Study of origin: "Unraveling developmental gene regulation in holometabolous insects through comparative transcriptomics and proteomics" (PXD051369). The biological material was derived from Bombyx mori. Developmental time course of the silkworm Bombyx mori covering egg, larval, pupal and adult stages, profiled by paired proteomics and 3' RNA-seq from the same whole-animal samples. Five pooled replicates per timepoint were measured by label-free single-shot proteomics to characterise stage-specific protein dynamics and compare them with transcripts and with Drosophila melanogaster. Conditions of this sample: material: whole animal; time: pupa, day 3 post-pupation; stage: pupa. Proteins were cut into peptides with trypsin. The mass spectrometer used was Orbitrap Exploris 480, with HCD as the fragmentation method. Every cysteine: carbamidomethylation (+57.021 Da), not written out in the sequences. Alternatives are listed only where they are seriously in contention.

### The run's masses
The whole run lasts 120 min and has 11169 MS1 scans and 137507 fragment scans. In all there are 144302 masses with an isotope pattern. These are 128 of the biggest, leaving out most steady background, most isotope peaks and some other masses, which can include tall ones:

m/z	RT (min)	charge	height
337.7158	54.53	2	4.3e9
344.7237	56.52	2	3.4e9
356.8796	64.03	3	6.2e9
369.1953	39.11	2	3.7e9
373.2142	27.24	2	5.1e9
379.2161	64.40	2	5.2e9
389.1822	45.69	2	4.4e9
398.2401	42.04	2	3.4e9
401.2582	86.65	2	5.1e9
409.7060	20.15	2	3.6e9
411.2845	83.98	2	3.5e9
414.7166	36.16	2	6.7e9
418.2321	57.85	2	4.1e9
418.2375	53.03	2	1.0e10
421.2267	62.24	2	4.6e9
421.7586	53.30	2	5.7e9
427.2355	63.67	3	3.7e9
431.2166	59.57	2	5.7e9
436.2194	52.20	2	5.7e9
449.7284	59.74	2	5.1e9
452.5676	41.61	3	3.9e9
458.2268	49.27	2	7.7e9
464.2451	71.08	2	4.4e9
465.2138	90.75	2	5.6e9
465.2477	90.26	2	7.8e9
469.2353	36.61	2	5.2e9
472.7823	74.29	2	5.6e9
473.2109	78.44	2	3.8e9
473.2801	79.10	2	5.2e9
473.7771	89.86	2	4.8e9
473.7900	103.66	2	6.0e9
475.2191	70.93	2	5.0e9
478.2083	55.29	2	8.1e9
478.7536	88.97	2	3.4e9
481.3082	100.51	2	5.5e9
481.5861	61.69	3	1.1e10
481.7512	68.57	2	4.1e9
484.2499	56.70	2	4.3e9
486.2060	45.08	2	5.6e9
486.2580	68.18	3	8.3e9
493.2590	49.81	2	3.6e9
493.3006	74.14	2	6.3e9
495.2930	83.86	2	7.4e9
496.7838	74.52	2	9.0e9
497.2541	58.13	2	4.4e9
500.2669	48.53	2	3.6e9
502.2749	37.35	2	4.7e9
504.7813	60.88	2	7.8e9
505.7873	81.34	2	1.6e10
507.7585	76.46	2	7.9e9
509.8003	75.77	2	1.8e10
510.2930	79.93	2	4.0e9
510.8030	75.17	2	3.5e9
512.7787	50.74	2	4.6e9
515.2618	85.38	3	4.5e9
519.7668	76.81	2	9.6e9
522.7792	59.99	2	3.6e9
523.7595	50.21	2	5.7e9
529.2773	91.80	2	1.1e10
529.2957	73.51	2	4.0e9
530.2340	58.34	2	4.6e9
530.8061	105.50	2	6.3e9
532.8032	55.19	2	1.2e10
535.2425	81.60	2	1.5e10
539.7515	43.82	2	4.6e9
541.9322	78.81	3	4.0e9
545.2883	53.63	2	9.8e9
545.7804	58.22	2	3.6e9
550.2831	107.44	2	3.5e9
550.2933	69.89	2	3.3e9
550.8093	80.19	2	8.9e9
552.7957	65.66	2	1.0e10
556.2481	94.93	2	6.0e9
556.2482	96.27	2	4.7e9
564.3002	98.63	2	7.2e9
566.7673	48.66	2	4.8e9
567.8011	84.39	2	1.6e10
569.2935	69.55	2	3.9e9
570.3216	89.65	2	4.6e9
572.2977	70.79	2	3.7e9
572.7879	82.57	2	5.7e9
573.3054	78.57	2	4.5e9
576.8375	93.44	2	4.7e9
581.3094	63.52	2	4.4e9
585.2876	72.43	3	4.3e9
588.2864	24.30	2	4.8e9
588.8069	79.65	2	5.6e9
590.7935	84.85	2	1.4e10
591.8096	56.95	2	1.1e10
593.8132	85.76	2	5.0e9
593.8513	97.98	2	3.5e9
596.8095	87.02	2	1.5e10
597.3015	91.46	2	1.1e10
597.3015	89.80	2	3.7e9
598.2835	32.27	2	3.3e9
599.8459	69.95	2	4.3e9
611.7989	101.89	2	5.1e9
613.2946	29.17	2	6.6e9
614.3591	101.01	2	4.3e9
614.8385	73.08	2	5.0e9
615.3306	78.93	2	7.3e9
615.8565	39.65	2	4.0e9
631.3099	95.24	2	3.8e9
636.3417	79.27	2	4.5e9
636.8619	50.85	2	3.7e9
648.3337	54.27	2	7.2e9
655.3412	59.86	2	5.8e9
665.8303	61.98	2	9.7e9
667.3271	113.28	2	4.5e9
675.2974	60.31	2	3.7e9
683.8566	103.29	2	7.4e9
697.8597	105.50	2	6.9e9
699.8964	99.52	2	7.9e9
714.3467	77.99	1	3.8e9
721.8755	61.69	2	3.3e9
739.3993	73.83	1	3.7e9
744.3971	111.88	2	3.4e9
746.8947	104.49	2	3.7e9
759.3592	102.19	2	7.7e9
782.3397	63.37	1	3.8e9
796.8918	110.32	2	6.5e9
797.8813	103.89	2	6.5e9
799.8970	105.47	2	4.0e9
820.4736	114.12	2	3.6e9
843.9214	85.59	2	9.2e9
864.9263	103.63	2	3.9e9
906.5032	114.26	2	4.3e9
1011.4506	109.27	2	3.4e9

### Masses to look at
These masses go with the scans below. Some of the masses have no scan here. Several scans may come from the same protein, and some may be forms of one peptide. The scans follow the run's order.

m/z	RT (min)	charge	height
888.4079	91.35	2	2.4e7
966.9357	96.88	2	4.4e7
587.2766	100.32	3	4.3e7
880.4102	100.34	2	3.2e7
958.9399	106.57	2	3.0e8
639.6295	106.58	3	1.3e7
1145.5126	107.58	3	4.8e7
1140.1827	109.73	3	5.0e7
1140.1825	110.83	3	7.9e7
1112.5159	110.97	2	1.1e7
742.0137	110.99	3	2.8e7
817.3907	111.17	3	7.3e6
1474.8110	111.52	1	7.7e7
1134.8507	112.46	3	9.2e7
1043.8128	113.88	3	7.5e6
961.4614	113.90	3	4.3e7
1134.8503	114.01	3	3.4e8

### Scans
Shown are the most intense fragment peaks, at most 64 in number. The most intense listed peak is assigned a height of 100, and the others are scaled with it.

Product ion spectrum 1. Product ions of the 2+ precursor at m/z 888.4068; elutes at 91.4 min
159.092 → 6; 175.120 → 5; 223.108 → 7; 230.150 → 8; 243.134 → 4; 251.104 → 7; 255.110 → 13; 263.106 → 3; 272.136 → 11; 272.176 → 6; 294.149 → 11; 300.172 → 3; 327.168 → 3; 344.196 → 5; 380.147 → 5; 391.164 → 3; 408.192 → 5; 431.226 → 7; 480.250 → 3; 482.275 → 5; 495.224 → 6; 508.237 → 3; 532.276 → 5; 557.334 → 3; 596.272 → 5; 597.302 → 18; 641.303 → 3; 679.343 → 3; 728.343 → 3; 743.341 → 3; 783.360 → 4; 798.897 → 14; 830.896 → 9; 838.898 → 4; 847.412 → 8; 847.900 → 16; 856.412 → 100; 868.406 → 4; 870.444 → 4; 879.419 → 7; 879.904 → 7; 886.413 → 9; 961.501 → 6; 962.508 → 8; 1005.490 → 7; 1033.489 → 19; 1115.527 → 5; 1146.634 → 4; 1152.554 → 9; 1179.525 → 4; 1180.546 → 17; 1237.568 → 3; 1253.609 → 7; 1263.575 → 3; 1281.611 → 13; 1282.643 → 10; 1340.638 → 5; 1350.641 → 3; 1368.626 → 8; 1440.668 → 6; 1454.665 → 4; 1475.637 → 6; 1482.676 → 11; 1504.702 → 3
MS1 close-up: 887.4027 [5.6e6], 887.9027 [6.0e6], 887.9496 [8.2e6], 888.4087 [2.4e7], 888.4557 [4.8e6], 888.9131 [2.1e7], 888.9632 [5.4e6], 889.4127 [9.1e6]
Ions assigned: 294.149 = y2 +M(ox)K; 408.192 = y3 +N; 495.224 = y4 +S; 596.272 = y5 +T; 743.341 = y6 +F; 1179.525 = y10; 1504.702 = y13 +PID; 830.896 = y14 2+ +R; 272.136 = b2 +DR; 482.275 = b4 +PI; 597.302 = b5 +D; 728.343 = b6 +M; 886.413 = b8 +AS; 1033.489 = b9 +F; 1180.546 = b10 +F; 1281.611 = b11 +T; 641.303 = b11 2+; 1368.626 = b12 +S; 1482.676 = b13 +N; 230.150 = y2-CH4SO; 344.196 = y3-CH4SO; 391.164 = y3-NH3; 431.226 = y4-CH4SO; 532.276 = y5-CH4SO; 679.343 = y6-CH4SO; 1115.527 = y10-CH4SO; 798.897 = y14-CH4SO 2+; 255.110 = b2-NH3; 868.406 = b8-H2O; 508.237 = b9-H2O 2+; 1263.575 = b11-H2O; 1005.490 = a9; 1152.554 = a10; 1253.609 = a11; 1340.638 = a12; 856.412 = precursor-CH4SO 2+; 879.419 = precursor-H2O 2+; 879.904 = precursor-NH3 2+
Peptide call: DRPIDMASFFTSNM(ox)K
Certainty: 99%
From: Sex-specific storage-protein 1 (SP1, P09179)

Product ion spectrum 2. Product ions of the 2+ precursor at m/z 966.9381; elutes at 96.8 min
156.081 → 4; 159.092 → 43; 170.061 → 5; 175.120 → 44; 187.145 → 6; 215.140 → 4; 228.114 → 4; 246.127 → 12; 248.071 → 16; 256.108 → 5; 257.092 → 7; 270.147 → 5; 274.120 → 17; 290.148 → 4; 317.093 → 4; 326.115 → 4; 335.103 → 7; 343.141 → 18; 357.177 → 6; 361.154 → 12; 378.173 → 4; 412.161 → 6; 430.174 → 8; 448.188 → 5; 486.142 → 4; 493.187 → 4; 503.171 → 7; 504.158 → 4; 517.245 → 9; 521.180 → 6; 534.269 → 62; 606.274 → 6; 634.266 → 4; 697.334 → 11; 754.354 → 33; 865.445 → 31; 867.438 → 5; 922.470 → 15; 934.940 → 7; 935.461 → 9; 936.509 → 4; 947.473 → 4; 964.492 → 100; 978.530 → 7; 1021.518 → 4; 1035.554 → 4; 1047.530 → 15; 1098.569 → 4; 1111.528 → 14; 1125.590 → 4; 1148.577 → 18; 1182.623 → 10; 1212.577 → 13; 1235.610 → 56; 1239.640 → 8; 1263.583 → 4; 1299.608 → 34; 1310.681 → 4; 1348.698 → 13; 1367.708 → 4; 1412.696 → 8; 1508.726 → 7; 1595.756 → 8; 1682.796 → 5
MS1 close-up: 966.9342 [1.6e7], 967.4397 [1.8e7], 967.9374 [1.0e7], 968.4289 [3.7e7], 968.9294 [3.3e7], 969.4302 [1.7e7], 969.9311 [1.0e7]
Ions assigned: 175.120 = y1 +R; 290.148 = y2 +D; 534.269 = y4 +PF; 697.334 = y5 +Y; 754.354 = y6 +G; 867.438 = y7 +L; 964.492 = y8 +P; 1111.528 = y9 +M(ox); 1212.577 = y10 +T; 1299.608 = y11 +S; 1412.696 = y12 +I; 274.120 = b2 +WS; 361.154 = b3 +S; 521.180 = b4 +C; 634.266 = b5 +I; 517.245 = y4-NH3; 947.473 = y8-NH3; 1047.530 = y9-CH4SO; 1148.577 = y10-CH4SO; 1235.610 = y11-CH4SO; 1348.698 = y12-CH4SO; 1508.726 = y13-CH4SO; 1595.756 = y14-CH4SO; 1682.796 = y15-CH4SO; 256.108 = b2-H2O; 343.141 = b3-H2O; 503.171 = b4-H2O; 246.127 = a2; 493.187 = a4; 606.274 = a5; 934.940 = precursor-CH4SO 2+; 248.071 = int. SC; 317.093 = int. SSC-H2O; 335.103 = int. SSC; 448.188 = int. SSCI; 159.092 = imm. W
Peptide call: WSSCISTM(ox)PLGYPFDR
Certainty: 99%
From: Sex-specific storage-protein 1 (SP1, P09179)

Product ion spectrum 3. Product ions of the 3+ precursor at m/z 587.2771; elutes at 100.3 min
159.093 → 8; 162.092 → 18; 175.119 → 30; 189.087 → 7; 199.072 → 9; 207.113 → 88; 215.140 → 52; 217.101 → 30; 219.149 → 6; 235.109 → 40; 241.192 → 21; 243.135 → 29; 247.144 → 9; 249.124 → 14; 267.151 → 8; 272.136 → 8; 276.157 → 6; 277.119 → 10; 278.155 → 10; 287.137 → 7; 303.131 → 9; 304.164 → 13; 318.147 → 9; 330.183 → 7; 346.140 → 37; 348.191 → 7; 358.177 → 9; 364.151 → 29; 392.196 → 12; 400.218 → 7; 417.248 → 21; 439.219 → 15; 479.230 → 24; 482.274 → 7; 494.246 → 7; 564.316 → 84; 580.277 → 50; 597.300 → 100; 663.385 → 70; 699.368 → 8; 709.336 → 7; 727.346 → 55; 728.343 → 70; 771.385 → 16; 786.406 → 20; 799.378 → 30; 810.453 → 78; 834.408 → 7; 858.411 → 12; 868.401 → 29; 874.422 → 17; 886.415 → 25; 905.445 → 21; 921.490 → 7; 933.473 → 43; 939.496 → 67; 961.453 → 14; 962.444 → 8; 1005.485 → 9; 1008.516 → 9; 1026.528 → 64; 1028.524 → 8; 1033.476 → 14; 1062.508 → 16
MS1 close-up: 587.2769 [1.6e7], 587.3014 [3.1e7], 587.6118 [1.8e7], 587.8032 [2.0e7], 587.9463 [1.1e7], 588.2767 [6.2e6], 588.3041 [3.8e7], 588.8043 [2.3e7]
Compared with scan 1, the neutral mass is about 15.99 Da lighter. Recurring here: scan 1's b2, b4, b5, b6, b8 and b9. Shifted by that mass: that scan's y2 to 278.155, y3 to 392.196, y4 to 479.230, y5 to 580.277, y6 to 727.346.
Ions assigned: 278.155 = y2 +MK; 392.196 = y3 +N; 479.230 = y4 +S; 580.277 = y5 +T; 727.346 = y6 +F; 874.422 = y7 +F; 961.453 = y8 +S; 272.136 = b2 +DR; 482.274 = b4 +PI; 597.300 = b5 +D; 728.343 = b6 +M; 799.378 = b7 +A; 886.415 = b8 +S; 1033.476 = b9 +F; 709.336 = y6-H2O; 868.401 = b8-H2O; 771.385 = a7; 858.411 = a8; 1005.485 = a9; 303.131 = int. TSN
Peptide call: DRPIDMASFFTSNMK
Certainty: 99%
From: Sex-specific storage-protein 1 (SP1, P09179)

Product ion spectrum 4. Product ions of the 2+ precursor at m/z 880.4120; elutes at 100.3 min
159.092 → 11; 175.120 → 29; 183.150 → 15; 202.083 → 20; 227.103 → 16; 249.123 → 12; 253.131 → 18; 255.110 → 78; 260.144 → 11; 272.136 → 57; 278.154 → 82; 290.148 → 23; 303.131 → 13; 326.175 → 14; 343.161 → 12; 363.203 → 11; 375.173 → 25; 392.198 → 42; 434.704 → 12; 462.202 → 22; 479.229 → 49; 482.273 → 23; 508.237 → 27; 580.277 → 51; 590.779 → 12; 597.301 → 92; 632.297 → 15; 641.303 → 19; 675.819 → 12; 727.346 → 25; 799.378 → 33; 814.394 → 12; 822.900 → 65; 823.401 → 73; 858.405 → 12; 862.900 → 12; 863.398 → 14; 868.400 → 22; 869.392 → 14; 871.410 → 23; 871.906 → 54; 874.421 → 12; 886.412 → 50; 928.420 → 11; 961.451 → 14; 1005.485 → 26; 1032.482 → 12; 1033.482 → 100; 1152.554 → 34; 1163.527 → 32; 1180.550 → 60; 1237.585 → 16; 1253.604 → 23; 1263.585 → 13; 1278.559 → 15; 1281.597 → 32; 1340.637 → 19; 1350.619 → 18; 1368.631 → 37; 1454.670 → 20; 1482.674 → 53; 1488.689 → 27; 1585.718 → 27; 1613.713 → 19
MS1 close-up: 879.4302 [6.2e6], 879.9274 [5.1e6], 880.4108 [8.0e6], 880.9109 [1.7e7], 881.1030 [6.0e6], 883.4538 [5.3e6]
Same neutral mass as scan 3, in a different charge state and at about the same time. Recurring here: scan 3's b9, y2, y3, y4, y5, y6, y7 and y8.
Ions assigned: 278.154 = y2 +MK; 392.198 = y3 +N; 479.229 = y4 +S; 580.277 = y5 +T; 727.346 = y6 +F; 874.421 = y7 +F; 961.451 = y8 +S; 1032.482 = y9 +A; 1163.527 = y10 +M; 1278.559 = y11 +D; 1488.689 = y13 +PI; 822.900 = y14 2+ +R; 272.136 = b2 +DR; 482.273 = b4 +PI; 597.301 = b5 +D; 799.378 = b7 +MA; 886.412 = b8 +S; 1033.482 = b9 +F; 1180.550 = b10 +F; 590.779 = b10 2+; 1281.597 = b11 +T; 641.303 = b11 2+; 1368.631 = b12 +S; 1482.674 = b13 +N; 1613.713 = b14 +M; 260.144 = y2-H2O; 375.173 = y3-NH3; 462.202 = y4-NH3; 814.394 = y14-NH3 2+; 255.110 = b2-NH3; 868.400 = b8-H2O; 869.392 = b8-NH3; 434.704 = b8-H2O 2+; 508.237 = b9-H2O 2+; 1263.585 = b11-H2O; 632.297 = b11-H2O 2+; 1350.619 = b12-H2O; 675.819 = b12-H2O 2+; 1005.485 = a9; 1152.554 = a10; 1253.604 = a11; 1340.637 = a12; 1454.670 = a13; 1585.718 = a14; 871.410 = precursor-H2O 2+; 871.906 = precursor-NH3 2+; 202.083 = int. SN; 249.123 = int. FT; 303.131 = int. TSN; 326.175 = int. PID; 823.401 = y14 2+ M+1
Peptide call: DRPIDMASFFTSNMK
Certainty: 99%
From: Sex-specific storage-protein 1 (SP1, P09179)

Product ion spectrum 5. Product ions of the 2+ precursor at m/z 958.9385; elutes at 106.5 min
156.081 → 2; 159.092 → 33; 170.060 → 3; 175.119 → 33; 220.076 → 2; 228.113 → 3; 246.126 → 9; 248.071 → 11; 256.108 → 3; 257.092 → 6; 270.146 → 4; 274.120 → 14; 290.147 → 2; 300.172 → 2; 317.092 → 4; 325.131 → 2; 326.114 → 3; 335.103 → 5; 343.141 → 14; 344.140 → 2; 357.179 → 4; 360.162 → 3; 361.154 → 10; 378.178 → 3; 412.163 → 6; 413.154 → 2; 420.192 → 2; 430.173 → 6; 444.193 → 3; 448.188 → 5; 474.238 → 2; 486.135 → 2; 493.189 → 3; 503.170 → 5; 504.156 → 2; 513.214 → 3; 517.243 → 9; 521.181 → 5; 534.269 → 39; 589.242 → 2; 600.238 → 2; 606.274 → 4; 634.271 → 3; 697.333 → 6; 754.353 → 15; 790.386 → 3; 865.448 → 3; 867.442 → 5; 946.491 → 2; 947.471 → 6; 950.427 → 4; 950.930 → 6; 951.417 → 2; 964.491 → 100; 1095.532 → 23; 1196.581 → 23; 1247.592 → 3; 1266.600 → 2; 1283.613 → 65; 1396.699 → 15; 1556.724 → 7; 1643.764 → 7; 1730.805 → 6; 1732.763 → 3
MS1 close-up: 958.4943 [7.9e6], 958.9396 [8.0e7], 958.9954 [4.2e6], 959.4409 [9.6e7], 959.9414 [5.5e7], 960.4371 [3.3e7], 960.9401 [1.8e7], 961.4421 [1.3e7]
Against scan 2, this peptide measures about 16.00 Da lighter. Shared peaks include that scan's b5, y1, y2, y4, y5, y6, y7 and y8. Moved by the same mass: scan 2's y9 to 1095.532, y10 to 1196.581, y11 to 1283.613, y12 to 1396.699.
Ions assigned: 175.119 = y1 +R; 290.147 = y2 +D; 534.269 = y4 +PF; 697.333 = y5 +Y; 754.353 = y6 +G; 867.442 = y7 +L; 964.491 = y8 +P; 1095.532 = y9 +M; 1196.581 = y10 +T; 1283.613 = y11 +S; 1396.699 = y12 +I; 1556.724 = y13 +C; 1643.764 = y14 +S; 1730.805 = y15 +S; 274.120 = b2 +WS; 361.154 = b3 +S; 521.181 = b4 +C; 634.271 = b5 +I; 420.192 = y3-NH3; 517.243 = y4-NH3; 947.471 = y8-NH3; 474.238 = y8-NH3 2+; 256.108 = b2-H2O; 343.141 = b3-H2O; 503.170 = b4-H2O; 246.126 = a2; 493.189 = a4; 606.274 = a5; 950.427 = precursor-NH3 2+; 220.076 = int. SC-CO; 248.071 = int. SC; 317.092 = int. SSC-H2O; 335.103 = int. SSC; 448.188 = int. SSCI; 159.092 = imm. W; 950.930 = precursor-NH3 2+ M+1
Peptide call: WSSCISTMPLGYPFDR
Certainty: 99%
From: Sex-specific storage-protein 1 (SP1, P09179)

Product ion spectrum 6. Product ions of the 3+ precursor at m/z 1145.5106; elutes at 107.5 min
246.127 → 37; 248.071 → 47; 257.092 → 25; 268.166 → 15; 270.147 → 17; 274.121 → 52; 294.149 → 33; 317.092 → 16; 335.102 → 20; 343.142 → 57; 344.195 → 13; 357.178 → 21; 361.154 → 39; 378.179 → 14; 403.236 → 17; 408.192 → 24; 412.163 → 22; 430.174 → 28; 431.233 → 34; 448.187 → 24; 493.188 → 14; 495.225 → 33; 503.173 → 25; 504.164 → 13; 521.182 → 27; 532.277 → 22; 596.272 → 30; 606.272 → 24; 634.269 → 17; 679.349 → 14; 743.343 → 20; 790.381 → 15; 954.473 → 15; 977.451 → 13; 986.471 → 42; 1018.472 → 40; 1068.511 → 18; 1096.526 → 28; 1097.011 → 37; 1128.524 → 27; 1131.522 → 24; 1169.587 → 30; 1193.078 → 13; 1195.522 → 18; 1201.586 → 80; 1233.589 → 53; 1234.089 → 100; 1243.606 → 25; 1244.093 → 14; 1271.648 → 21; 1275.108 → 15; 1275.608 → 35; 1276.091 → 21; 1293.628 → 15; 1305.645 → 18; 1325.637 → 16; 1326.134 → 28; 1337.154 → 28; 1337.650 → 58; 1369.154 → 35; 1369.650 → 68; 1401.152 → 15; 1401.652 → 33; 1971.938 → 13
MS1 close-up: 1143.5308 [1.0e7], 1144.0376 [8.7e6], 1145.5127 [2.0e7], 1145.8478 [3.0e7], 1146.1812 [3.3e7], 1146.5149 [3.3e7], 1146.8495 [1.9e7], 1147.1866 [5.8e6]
Ions assigned: 294.149 = y2 +M(ox)K; 408.192 = y3 +N; 495.225 = y4 +S; 596.272 = y5 +T; 743.343 = y6 +F; 977.451 = y8 +SF; 1401.152 = y24 2+; 274.121 = b2 +WS; 361.154 = b3 +S; 521.182 = b4 +C; 634.269 = b5 +I; 1195.522 = b10; 1128.524 = b19 2+; 344.195 = y3-CH4SO; 532.277 = y5-CH4SO; 679.349 = y6-CH4SO; 343.142 = b3-H2O; 503.173 = b4-H2O; 246.127 = a2; 493.188 = a4; 606.272 = a5; 268.166 = int. PLG; 317.092 = int. SSC-H2O; 335.102 = int. SSC; 431.233 = int. PLGY; 448.187 = int. SSCI; 1401.652 = y24 2+ M+1
Peptide call: WSSCISTM(diox)PLGYPFDRPIDMASFFTSNM(ox)K
Certainty: 30%
Also possible: WSSCISTMPLGYPFDRPIDM(diox)ASFFTSNM(ox)K (10%)
Same sequence; the site is what is uncertain.
From: Sex-specific storage-protein 1 (SP1, P09179), if the peptide is right

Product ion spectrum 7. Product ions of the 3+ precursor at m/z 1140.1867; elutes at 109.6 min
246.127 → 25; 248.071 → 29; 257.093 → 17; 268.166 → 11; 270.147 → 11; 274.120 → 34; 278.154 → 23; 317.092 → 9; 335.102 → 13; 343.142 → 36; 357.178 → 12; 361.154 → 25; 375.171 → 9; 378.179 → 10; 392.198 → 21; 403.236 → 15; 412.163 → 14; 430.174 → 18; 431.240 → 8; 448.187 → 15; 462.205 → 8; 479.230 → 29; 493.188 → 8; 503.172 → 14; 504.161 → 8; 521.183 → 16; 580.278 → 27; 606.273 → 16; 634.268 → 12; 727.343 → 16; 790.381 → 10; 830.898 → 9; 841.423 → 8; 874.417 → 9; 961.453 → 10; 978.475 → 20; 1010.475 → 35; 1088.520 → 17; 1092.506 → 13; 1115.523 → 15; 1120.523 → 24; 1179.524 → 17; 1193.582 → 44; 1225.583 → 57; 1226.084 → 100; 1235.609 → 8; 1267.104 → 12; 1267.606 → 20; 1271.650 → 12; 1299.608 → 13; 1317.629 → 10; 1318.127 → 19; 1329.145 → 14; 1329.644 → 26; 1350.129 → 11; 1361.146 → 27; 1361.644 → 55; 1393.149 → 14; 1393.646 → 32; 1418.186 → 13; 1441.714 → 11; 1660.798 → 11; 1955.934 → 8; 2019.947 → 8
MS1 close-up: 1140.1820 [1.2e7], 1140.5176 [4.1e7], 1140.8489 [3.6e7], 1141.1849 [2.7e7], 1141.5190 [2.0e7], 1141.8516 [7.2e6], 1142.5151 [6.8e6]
Against scan 2, this peptide measures about 1485.68 Da heavier. Recurring here: scan 2's b2, b3, b4 and b5. Shifted by that mass: scan 2's y1 to 1660.798 (y14 here), y4 to 2019.947 (y17 here).
Ions assigned: 278.154 = y2 +MK; 392.198 = y3 +N; 479.230 = y4 +S; 580.278 = y5 +T; 727.343 = y6 +F; 874.417 = y7 +F; 961.453 = y8 +S; 1660.798 = y14; 830.898 = y14 2+; 2019.947 = y17 +PFD; 1010.475 = y17 2+; 1225.583 = y21 2+; 1393.149 = y24 2+ +STM(ox); 274.120 = b2 +WS; 361.154 = b3 +S; 521.183 = b4 +C; 634.268 = b5 +I; 1179.524 = b10; 1120.523 = b19 2+; 375.171 = y3-NH3; 462.205 = y4-NH3; 1115.523 = y10-CH4SO; 1955.934 = y17-CH4SO; 978.475 = y17-CH4SO 2+; 1193.582 = y21-CH4SO 2+; 1361.146 = y24-CH4SO 2+; 343.142 = b3-H2O; 503.172 = b4-H2O; 246.127 = a2; 493.188 = a4; 606.273 = a5; 248.071 = int. SC; 268.166 = int. PLG; 317.092 = int. SSC-H2O; 335.102 = int. SSC; 448.187 = int. SSCI; 1226.084 = y21 2+ M+1; 1361.644 = y24-CH4SO 2+ M+1; 1393.646 = y24 2+ M+1
Peptide call: WSSCISTM(ox)PLGYPFDRPIDM(ox)ASFFTSNMK
Certainty: 99%
From: Sex-specific storage-protein 1 (SP1, P09179)

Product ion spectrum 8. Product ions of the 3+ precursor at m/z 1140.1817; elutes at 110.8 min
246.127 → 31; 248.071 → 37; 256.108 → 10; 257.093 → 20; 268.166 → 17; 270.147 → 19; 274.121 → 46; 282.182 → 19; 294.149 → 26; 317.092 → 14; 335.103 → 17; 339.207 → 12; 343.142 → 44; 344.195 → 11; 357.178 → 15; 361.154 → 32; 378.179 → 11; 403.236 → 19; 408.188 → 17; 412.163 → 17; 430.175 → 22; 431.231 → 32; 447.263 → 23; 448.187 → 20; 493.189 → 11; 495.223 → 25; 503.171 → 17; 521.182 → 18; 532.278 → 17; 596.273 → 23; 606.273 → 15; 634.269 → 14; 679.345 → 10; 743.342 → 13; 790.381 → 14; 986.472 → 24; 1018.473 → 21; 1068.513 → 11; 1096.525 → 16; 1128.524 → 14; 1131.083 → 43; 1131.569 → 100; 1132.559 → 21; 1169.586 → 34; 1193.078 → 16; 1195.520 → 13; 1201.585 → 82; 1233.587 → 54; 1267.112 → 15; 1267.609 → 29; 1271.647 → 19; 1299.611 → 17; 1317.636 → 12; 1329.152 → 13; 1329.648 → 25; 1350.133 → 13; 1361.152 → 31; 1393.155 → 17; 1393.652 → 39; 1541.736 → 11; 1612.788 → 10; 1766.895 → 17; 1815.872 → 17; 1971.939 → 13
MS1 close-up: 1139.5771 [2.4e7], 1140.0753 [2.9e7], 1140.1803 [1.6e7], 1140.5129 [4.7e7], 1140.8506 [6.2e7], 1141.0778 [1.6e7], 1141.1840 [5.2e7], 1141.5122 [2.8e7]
Same precursor as scan 7. A modification may sit on another residue here, which would move the fragments between the two sites. The peaks in common include scan 7's b2, b3, b4, b5 and y24 2+.
Ions assigned: 294.149 = y2 +M(ox)K; 408.188 = y3 +N; 495.223 = y4 +S; 596.273 = y5 +T; 743.342 = y6 +F; 1195.520 = y10; 1018.473 = y17 2+; 1128.524 = y19 2+ +GY; 1233.587 = y21 2+ +PL; 1393.155 = y24 2+ +STM; 274.121 = b2 +WS; 361.154 = b3 +S; 521.182 = b4 +C; 634.269 = b5 +I; 344.195 = y3-CH4SO; 431.231 = y4-CH4SO; 532.278 = y5-CH4SO; 679.345 = y6-CH4SO; 1612.788 = y14-CH4SO; 1971.939 = y17-CH4SO; 986.472 = y17-CH4SO 2+; 1201.585 = y21-CH4SO 2+; 1361.152 = y24-CH4SO 2+; 256.108 = b2-H2O; 343.142 = b3-H2O; 503.171 = b4-H2O; 246.127 = a2; 493.189 = a4; 606.273 = a5; 268.166 = int. PLG; 317.092 = int. SSC-H2O; 335.103 = int. SSC; 448.187 = int. SSCI; 1393.652 = y24 2+ M+1
Peptide call: WSSCISTMPLGYPFDRPIDM(ox)ASFFTSNM(ox)K
Certainty: 90%
From: Sex-specific storage-protein 1 (SP1, P09179)

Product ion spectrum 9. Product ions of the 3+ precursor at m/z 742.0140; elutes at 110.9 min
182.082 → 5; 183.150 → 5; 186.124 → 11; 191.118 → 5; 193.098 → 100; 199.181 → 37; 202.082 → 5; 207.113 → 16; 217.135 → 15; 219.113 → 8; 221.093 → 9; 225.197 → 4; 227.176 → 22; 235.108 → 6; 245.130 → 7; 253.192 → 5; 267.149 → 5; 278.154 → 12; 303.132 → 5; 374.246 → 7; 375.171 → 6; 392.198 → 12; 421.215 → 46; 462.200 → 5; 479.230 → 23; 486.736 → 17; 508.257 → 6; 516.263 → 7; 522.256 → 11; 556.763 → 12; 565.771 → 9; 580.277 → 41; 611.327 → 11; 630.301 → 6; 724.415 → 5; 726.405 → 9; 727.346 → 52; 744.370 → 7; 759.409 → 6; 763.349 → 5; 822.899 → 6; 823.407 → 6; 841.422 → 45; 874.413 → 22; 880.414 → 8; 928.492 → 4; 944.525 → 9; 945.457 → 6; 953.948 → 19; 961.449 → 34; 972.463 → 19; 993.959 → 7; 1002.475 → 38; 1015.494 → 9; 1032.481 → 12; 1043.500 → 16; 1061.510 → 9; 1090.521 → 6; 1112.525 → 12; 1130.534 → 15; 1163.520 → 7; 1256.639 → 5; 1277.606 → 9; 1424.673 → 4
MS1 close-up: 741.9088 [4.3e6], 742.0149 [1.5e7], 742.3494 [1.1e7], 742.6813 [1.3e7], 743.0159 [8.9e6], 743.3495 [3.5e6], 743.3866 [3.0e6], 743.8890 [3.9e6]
Compared with scan 3, this peptide measures about 464.21 Da heavier. Shared peaks include that scan's y2, y3, y4, y5, y6, y7 and y8. Shifted by that mass: that scan's b5 to 1061.510 (b9 here).
Ions assigned: 278.154 = y2 +MK; 392.198 = y3 +N; 479.230 = y4 +S; 580.277 = y5 +T; 727.346 = y6 +F; 874.413 = y7 +F; 961.449 = y8 +S; 1032.481 = y9 +A; 1163.520 = y10 +M; 822.899 = y14 2+; 880.414 = y15 2+ +D; 953.948 = y16 2+ +F; 1002.475 = y17 2+ +P; 221.093 = b2 +GY; 1061.510 = b9; 375.171 = y3-NH3; 462.200 = y4-NH3; 993.959 = y17-NH3 2+; 1043.500 = b9-H2O; 522.256 = b9-H2O 2+; 193.098 = a2; 202.082 = int. SN; 207.113 = int. SF-CO; 217.135 = int. PF-CO; 235.108 = int. SF; 245.130 = int. PF; 303.132 = int. TSN; 823.407 = y14 2+ M+1
Peptide call: GYPFDRPIDMASFFTSNMK
Certainty: 99%
From: Sex-specific storage-protein 1 (SP1, P09179)

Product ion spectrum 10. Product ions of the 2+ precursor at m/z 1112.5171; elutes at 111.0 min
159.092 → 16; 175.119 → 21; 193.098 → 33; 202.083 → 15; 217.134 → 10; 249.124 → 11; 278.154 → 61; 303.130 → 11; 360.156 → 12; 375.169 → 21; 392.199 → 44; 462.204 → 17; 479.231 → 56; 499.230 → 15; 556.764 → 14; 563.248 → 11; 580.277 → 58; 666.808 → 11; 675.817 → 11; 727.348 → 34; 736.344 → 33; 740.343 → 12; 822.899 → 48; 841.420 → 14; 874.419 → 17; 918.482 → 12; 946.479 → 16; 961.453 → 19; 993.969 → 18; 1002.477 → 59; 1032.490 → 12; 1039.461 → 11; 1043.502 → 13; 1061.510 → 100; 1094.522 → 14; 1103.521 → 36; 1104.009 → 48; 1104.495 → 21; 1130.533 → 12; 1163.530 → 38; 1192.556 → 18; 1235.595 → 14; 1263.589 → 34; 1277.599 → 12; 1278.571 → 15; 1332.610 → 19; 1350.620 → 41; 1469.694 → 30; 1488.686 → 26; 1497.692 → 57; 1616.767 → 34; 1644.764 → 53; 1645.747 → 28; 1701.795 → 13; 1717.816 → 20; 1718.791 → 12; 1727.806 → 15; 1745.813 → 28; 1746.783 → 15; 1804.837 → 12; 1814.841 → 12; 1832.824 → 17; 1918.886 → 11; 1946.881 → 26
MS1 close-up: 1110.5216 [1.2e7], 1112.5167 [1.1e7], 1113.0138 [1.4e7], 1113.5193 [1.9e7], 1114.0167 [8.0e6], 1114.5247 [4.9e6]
Same neutral mass as scan 9, at another charge and at about the same time. Shared peaks include scan 9's y5, y6, y7, y8, y9, y10, y14 2+ and y17 2+.
Ions assigned: 278.154 = y2 +MK; 392.199 = y3 +N; 479.231 = y4 +S; 580.277 = y5 +T; 727.348 = y6 +F; 874.419 = y7 +F; 961.453 = y8 +S; 1032.490 = y9 +A; 1163.530 = y10 +M; 1278.571 = y11 +D; 1488.686 = y13 +PI; 822.899 = y14 2+ +R; 1002.477 = y17 2+ +PFD; 736.344 = b6; 946.479 = b8 +PI; 1061.510 = b9 +D; 1192.556 = b10 +M; 1263.589 = b11 +A; 1350.620 = b12 +S; 675.817 = b12 2+; 1497.692 = b13 +F; 1644.764 = b14 +F; 1745.813 = b15 +T; 1832.824 = b16 +S; 1946.881 = b17 +N; 1039.461 = b18 2+ +M; 375.169 = y3-NH3; 462.204 = y4-NH3; 563.248 = y5-NH3; 993.969 = y17-NH3 2+; 1043.502 = b9-H2O; 1332.610 = b12-H2O; 666.808 = b12-H2O 2+; 740.343 = b13-H2O 2+; 1727.806 = b15-H2O; 1814.841 = b16-H2O; 193.098 = a2; 918.482 = a8; 1235.595 = a11; 1469.694 = a13; 1616.767 = a14; 1717.816 = a15; 1804.837 = a16; 1918.886 = a17; 1103.521 = precursor-H2O 2+; 1104.009 = precursor-NH3 2+; 202.083 = int. SN; 249.124 = int. FT; 303.130 = int. TSN; 360.156 = int. PFD
Peptide call: GYPFDRPIDMASFFTSNMK
Certainty: 99%
From: Sex-specific storage-protein 1 (SP1, P09179)

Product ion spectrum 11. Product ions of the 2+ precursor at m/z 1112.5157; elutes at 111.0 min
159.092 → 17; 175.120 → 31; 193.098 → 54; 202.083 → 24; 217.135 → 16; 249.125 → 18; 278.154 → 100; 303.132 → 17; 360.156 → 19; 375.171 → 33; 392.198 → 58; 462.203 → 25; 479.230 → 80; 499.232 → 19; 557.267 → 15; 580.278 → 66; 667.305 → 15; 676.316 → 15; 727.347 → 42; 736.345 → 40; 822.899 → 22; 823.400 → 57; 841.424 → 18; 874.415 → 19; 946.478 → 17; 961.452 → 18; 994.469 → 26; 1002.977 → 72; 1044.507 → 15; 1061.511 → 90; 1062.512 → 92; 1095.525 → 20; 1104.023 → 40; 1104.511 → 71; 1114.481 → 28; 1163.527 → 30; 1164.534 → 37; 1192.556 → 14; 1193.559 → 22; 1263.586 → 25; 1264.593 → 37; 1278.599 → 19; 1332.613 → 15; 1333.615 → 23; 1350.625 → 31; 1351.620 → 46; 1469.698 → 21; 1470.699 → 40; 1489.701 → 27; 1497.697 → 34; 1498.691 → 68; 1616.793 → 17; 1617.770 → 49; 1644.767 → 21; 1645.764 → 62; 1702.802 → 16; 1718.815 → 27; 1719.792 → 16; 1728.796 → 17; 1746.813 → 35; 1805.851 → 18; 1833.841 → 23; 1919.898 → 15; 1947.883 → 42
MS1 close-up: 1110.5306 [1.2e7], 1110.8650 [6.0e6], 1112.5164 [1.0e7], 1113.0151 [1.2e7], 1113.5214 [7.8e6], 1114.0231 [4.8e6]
The same precursor as scan 10 and at about the same time. Recurring here: scan 10's y3, y4, y5, y6, y7, y8, y10 and y14 2+.
Ions assigned: 278.154 = y2 +MK; 392.198 = y3 +N; 479.230 = y4 +S; 580.278 = y5 +T; 727.347 = y6 +F; 874.415 = y7 +F; 961.452 = y8 +S; 1163.527 = y10 +MA; 822.899 = y14 2+; 736.345 = b6; 946.478 = b8 +PI; 1061.511 = b9 +D; 1192.556 = b10 +M; 1263.586 = b11 +A; 1350.625 = b12 +S; 1497.697 = b13 +F; 1644.767 = b14 +F; 375.171 = y3-NH3; 462.203 = y4-NH3; 1332.613 = b12-H2O; 667.305 = b12-NH3 2+; 193.098 = a2; 1469.698 = a13; 202.083 = int. SN; 249.125 = int. FT; 303.132 = int. TSN; 360.156 = int. PFD; 1062.512 = b9 M+1; 1164.534 = y10 M+1; 1264.593 = b11 M+1; 1333.615 = b12-H2O M+1; 1351.620 = b12 M+1
Peptide call: GYPFDRPIDMASFFTSNMK
Certainty: 99%
From: Sex-specific storage-protein 1 (SP1, P09179)

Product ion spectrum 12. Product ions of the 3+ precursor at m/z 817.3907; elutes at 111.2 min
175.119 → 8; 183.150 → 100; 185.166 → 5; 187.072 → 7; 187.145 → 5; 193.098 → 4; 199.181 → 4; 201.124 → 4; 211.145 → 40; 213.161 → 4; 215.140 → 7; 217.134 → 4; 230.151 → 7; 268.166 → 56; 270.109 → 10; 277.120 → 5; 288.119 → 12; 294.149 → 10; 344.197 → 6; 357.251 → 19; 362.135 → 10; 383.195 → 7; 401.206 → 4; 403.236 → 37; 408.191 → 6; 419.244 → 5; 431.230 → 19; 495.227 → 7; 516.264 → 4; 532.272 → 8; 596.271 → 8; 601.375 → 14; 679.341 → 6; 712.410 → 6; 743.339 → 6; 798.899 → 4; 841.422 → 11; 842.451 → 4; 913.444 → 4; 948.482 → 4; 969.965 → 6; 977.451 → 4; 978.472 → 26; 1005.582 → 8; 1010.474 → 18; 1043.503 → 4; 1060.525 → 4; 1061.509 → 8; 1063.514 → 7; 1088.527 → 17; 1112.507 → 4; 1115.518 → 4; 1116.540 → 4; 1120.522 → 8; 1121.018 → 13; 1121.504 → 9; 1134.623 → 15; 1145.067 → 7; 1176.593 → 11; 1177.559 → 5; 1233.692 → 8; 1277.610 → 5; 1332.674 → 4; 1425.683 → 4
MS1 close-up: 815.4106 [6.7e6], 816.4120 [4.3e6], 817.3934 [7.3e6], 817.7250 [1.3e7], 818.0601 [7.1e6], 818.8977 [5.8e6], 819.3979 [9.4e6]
Relative to scan 1, this peptide measures about 674.35 Da heavier. Shared peaks include that scan's y2, y3, y4, y5 and y6. Moved by the same mass, divided by the ion's charge: scan 1's b11 2+ to 978.472 (b17 2+ here).
Ions assigned: 294.149 = y2 +M(ox)K; 408.191 = y3 +N; 495.227 = y4 +S; 596.271 = y5 +T; 743.339 = y6 +F; 977.451 = y8 +SF; 1010.474 = y17 2+; 1120.522 = y19 2+ +GY; 211.145 = b2 +PL; 268.166 = b3 +G; 431.230 = b4 +Y; 978.472 = b17 2+; 230.151 = y2-CH4SO; 277.120 = y2-NH3; 344.197 = y3-CH4SO; 532.272 = y5-CH4SO; 679.341 = y6-CH4SO; 913.444 = y8-CH4SO; 1115.518 = y10-CH4SO; 969.965 = b17-NH3 2+; 183.150 = a2; 403.236 = a4; 1121.018 = y19 2+ M+1
Peptide call: PLGYPFDRPIDMASFFTSNM(ox)K
Certainty: 90%
From: Sex-specific storage-protein 1 (SP1, P09179)

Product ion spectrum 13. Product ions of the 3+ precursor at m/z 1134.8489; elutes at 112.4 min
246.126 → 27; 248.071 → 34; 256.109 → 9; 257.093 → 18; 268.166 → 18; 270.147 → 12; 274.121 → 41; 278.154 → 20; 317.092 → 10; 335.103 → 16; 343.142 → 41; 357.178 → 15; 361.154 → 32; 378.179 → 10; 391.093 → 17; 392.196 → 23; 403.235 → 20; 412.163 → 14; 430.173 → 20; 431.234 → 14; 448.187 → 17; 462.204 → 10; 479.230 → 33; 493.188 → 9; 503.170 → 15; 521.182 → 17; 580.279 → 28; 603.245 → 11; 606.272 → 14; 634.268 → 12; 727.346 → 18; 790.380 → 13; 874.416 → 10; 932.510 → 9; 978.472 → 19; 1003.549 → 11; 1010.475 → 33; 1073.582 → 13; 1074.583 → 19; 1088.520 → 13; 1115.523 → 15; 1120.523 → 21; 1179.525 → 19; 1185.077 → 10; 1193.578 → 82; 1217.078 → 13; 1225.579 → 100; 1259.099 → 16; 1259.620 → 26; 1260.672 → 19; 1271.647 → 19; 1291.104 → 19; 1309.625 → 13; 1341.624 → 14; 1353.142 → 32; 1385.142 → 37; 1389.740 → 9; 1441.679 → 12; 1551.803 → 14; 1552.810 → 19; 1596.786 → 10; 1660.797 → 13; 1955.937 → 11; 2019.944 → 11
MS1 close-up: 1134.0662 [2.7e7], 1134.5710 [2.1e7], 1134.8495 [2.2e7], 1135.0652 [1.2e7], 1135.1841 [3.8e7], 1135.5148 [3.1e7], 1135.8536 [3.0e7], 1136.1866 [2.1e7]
Against scan 8, the neutral mass is about 16.00 Da lighter. Shared peaks include that scan's b2, b3, b4 and b5. Moved by the same mass: that scan's y2 to 278.154, y3 to 392.196, y4 to 479.230, y5 to 580.279, y6 to 727.346.
Ions assigned: 278.154 = y2 +MK; 392.196 = y3 +N; 479.230 = y4 +S; 580.279 = y5 +T; 727.346 = y6 +F; 874.416 = y7 +F; 1179.525 = y10 +M(ox)AS; 1660.797 = y14; 2019.944 = y17 +PFD; 1010.475 = y17 2+; 1120.523 = y19 2+ +GY; 1225.579 = y21 2+ +PL; 1291.104 = y22 2+ +M; 1341.624 = y23 2+ +T; 1385.142 = y24 2+ +S; 1441.679 = y25 2+ +I; 274.121 = b2 +WS; 361.154 = b3 +S; 521.182 = b4 +C; 634.268 = b5 +I; 462.204 = y4-NH3; 1115.523 = y10-CH4SO; 1596.786 = y14-CH4SO; 1955.937 = y17-CH4SO; 978.472 = y17-CH4SO 2+; 1088.520 = y19-CH4SO 2+; 1193.578 = y21-CH4SO 2+; 1217.078 = y21-NH3 2+; 1259.099 = y22-CH4SO 2+; 1309.625 = y23-CH4SO 2+; 1353.142 = y24-CH4SO 2+; 256.109 = b2-H2O; 343.142 = b3-H2O; 503.170 = b4-H2O; 246.126 = a2; 493.188 = a4; 606.272 = a5; 248.071 = int. SC; 268.166 = int. PLG; 317.092 = int. SSC-H2O; 335.103 = int. SSC; 448.187 = int. SSCI
Peptide call: WSSCISTMPLGYPFDRPIDM(ox)ASFFTSNMK
Certainty: 99%
From: Sex-specific storage-protein 1 (SP1, P09179)

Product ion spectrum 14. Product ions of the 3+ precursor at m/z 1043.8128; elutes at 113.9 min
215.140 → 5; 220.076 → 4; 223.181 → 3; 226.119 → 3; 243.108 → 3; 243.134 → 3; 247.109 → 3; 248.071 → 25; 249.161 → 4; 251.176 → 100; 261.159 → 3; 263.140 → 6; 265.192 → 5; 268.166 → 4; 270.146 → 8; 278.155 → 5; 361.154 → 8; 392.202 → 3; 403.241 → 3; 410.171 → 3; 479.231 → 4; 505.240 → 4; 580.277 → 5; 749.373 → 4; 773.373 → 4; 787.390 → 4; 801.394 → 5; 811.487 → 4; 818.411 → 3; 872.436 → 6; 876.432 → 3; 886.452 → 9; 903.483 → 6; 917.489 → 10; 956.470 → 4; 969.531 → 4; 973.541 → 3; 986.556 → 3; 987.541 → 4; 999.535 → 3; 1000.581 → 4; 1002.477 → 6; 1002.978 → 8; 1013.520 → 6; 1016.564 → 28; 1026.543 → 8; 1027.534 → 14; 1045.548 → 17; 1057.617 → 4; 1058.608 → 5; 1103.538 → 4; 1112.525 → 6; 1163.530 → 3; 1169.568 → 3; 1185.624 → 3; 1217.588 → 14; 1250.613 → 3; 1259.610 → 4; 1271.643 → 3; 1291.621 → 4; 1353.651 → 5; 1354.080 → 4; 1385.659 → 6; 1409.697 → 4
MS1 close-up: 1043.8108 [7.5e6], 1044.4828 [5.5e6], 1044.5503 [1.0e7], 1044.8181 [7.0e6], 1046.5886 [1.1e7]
Compared with scan 13, this peptide measures about 273.11 Da lighter. Recurring here: scan 13's y2, y3, y4 and y5. Moved by the same mass: that scan's b4 to 248.071 (b2 here), b5 to 361.154 (b3 here).
Ions assigned: 278.155 = y2 +MK; 392.202 = y3 +N; 479.231 = y4 +S; 580.277 = y5 +T; 1163.530 = y10; 1002.477 = y17 2+; 1112.525 = y19 2+ +GY; 1217.588 = y21 2+ +PL; 248.071 = b2 +SC; 361.154 = b3 +I; 220.076 = a2; 1002.978 = y17 2+ M+1
Peptide call: SCISTM(ox)PLGYPFDRPIDMASFFTSNMK
Certainty: 90%
From: Sex-specific storage-protein 1 (SP1, P09179)

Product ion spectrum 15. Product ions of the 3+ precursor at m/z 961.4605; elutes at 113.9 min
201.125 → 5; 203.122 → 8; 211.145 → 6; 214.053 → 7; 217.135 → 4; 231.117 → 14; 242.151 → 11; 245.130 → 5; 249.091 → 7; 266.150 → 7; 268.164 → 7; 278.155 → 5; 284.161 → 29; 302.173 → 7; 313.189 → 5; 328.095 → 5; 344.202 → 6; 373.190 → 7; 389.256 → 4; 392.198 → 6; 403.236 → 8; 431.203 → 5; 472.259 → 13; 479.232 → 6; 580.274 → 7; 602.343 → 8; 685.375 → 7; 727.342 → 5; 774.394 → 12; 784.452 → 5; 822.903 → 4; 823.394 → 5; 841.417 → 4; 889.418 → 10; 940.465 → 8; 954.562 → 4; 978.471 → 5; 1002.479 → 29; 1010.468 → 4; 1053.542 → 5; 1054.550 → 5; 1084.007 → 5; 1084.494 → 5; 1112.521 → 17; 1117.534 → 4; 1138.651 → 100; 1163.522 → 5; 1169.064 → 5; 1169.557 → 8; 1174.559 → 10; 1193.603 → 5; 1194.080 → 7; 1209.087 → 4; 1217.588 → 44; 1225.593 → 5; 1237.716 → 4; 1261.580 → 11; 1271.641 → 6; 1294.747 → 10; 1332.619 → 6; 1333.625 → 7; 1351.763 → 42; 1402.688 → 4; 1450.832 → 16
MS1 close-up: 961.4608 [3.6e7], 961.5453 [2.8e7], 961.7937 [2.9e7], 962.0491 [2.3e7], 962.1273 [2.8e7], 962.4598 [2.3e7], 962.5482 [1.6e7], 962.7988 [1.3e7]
Against scan 14, this peptide measures about 247.06 Da lighter. Recurring here: scan 14's y2, y3, y4, y5, y10, y17 2+, y19 2+ and y21 2+.
Ions assigned: 278.155 = y2 +MK; 392.198 = y3 +N; 479.232 = y4 +S; 580.274 = y5 +T; 727.342 = y6 +F; 1163.522 = y10; 822.903 = y14 2+; 1002.479 = y17 2+ +PFD; 1084.007 = y18 2+ +Y; 1112.521 = y19 2+ +G; 1169.064 = y20 2+ +L; 1217.588 = y21 2+ +P; 201.125 = b2 +IS; 302.173 = b3 +T; 231.117 = y4-H2O 2+; 1209.087 = y21-NH3 2+; 1332.619 = y23-H2O 2+; 284.161 = b3-H2O; 431.203 = b4-H2O; 268.164 = int. PLG; 1169.557 = y20 2+ M+1
Peptide call: ISTM(ox)PLGYPFDRPIDMASFFTSNMK
Certainty: 99%
From: Sex-specific storage-protein 1 (SP1, P09179)

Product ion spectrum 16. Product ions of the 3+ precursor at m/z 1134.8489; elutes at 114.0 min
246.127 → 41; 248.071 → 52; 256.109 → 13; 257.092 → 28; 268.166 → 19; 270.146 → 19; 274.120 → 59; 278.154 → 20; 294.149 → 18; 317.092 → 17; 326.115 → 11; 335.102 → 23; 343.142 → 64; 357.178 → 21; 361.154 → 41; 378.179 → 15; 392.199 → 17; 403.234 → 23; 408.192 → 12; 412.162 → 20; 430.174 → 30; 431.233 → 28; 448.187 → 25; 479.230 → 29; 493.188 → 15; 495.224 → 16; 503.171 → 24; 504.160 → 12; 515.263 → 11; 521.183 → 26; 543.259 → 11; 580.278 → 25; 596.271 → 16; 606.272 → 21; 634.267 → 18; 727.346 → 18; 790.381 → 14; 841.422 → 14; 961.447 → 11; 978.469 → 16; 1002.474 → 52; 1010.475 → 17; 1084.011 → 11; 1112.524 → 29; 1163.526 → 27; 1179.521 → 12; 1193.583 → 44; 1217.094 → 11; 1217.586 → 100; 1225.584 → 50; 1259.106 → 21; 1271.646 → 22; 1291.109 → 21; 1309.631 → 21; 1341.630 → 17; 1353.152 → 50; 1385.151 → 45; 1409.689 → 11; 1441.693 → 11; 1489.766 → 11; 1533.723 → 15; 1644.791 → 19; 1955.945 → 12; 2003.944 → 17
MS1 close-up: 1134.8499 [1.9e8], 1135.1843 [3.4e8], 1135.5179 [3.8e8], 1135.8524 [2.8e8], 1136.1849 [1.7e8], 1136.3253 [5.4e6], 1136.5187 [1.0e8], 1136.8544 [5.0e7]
Same precursor as scan 13, but 2 min later. A modification may sit on another residue here, which would move the fragments between the two sites. Shared peaks include scan 13's y3, y4, y5, y6, y22 2+, y23 2+, y24 2+ and y25 2+.
Ions assigned: 278.154 = y2 +MK; 392.199 = y3 +N; 479.230 = y4 +S; 580.278 = y5 +T; 727.346 = y6 +F; 961.447 = y8 +SF; 1163.526 = y10 +MA; 1644.791 = y14; 2003.944 = y17 +PFD; 1002.474 = y17 2+; 1084.011 = y18 2+ +Y; 1112.524 = y19 2+ +G; 1217.586 = y21 2+ +PL; 1291.109 = y22 2+ +M(ox); 1341.630 = y23 2+ +T; 1385.151 = y24 2+ +S; 1441.693 = y25 2+ +I; 274.120 = b2 +WS; 361.154 = b3 +S; 521.183 = b4 +C; 634.267 = b5 +I; 1179.521 = b10; 1259.106 = y22-CH4SO 2+; 1309.631 = y23-CH4SO 2+; 1353.152 = y24-CH4SO 2+; 1409.689 = y25-CH4SO 2+; 256.109 = b2-H2O; 343.142 = b3-H2O; 503.171 = b4-H2O; 246.127 = a2; 493.188 = a4; 606.272 = a5; 248.071 = int. SC; 268.166 = int. PLG; 317.092 = int. SSC-H2O; 335.102 = int. SSC; 408.192 = int. YPF; 431.233 = int. PLGY; 448.187 = int. SSCI
Peptide call: WSSCISTM(ox)PLGYPFDRPIDMASFFTSNMK
Certainty: 99%
From: Sex-specific storage-protein 1 (SP1, P09179)

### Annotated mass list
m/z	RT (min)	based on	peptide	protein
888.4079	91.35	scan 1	DRPIDMASFFTSNM(ox)K	SP1
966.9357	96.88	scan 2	WSSCISTM(ox)PLGYPFDR	SP1
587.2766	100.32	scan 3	DRPIDMASFFTSNMK	SP1
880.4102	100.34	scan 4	DRPIDMASFFTSNMK	SP1
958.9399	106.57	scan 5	WSSCISTMPLGYPFDR	SP1
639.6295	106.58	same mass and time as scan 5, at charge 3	WSSCISTMPLGYPFDR	SP1
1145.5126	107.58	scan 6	WSSCISTM(diox)PLGYPFDRPIDMASFFTSNM(ox)K (only a guess)	SP1, if the peptide is right
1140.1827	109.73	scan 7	WSSCISTM(ox)PLGYPFDRPIDM(ox)ASFFTSNMK	SP1
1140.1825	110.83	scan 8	WSSCISTMPLGYPFDRPIDM(ox)ASFFTSNM(ox)K	SP1
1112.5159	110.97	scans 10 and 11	GYPFDRPIDMASFFTSNMK	SP1
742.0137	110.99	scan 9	GYPFDRPIDMASFFTSNMK	SP1
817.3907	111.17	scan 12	PLGYPFDRPIDMASFFTSNM(ox)K	SP1
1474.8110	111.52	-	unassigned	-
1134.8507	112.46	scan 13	WSSCISTMPLGYPFDRPIDM(ox)ASFFTSNMK	SP1
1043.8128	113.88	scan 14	SCISTM(ox)PLGYPFDRPIDMASFFTSNMK	SP1
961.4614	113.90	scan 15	ISTM(ox)PLGYPFDRPIDMASFFTSNMK	SP1
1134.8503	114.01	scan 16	WSSCISTM(ox)PLGYPFDRPIDMASFFTSNMK	SP1

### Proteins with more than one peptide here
- Scans 1, 2, 3, 4, 5, 7, 8, 9, 10, 11, 12, 13, 14, 15 and 16: 7 peptides of Sex-specific storage-protein 1 (SP1, P09179). These scans cover residues 663-691 of its 747 residues. Scan 6 may belong here too.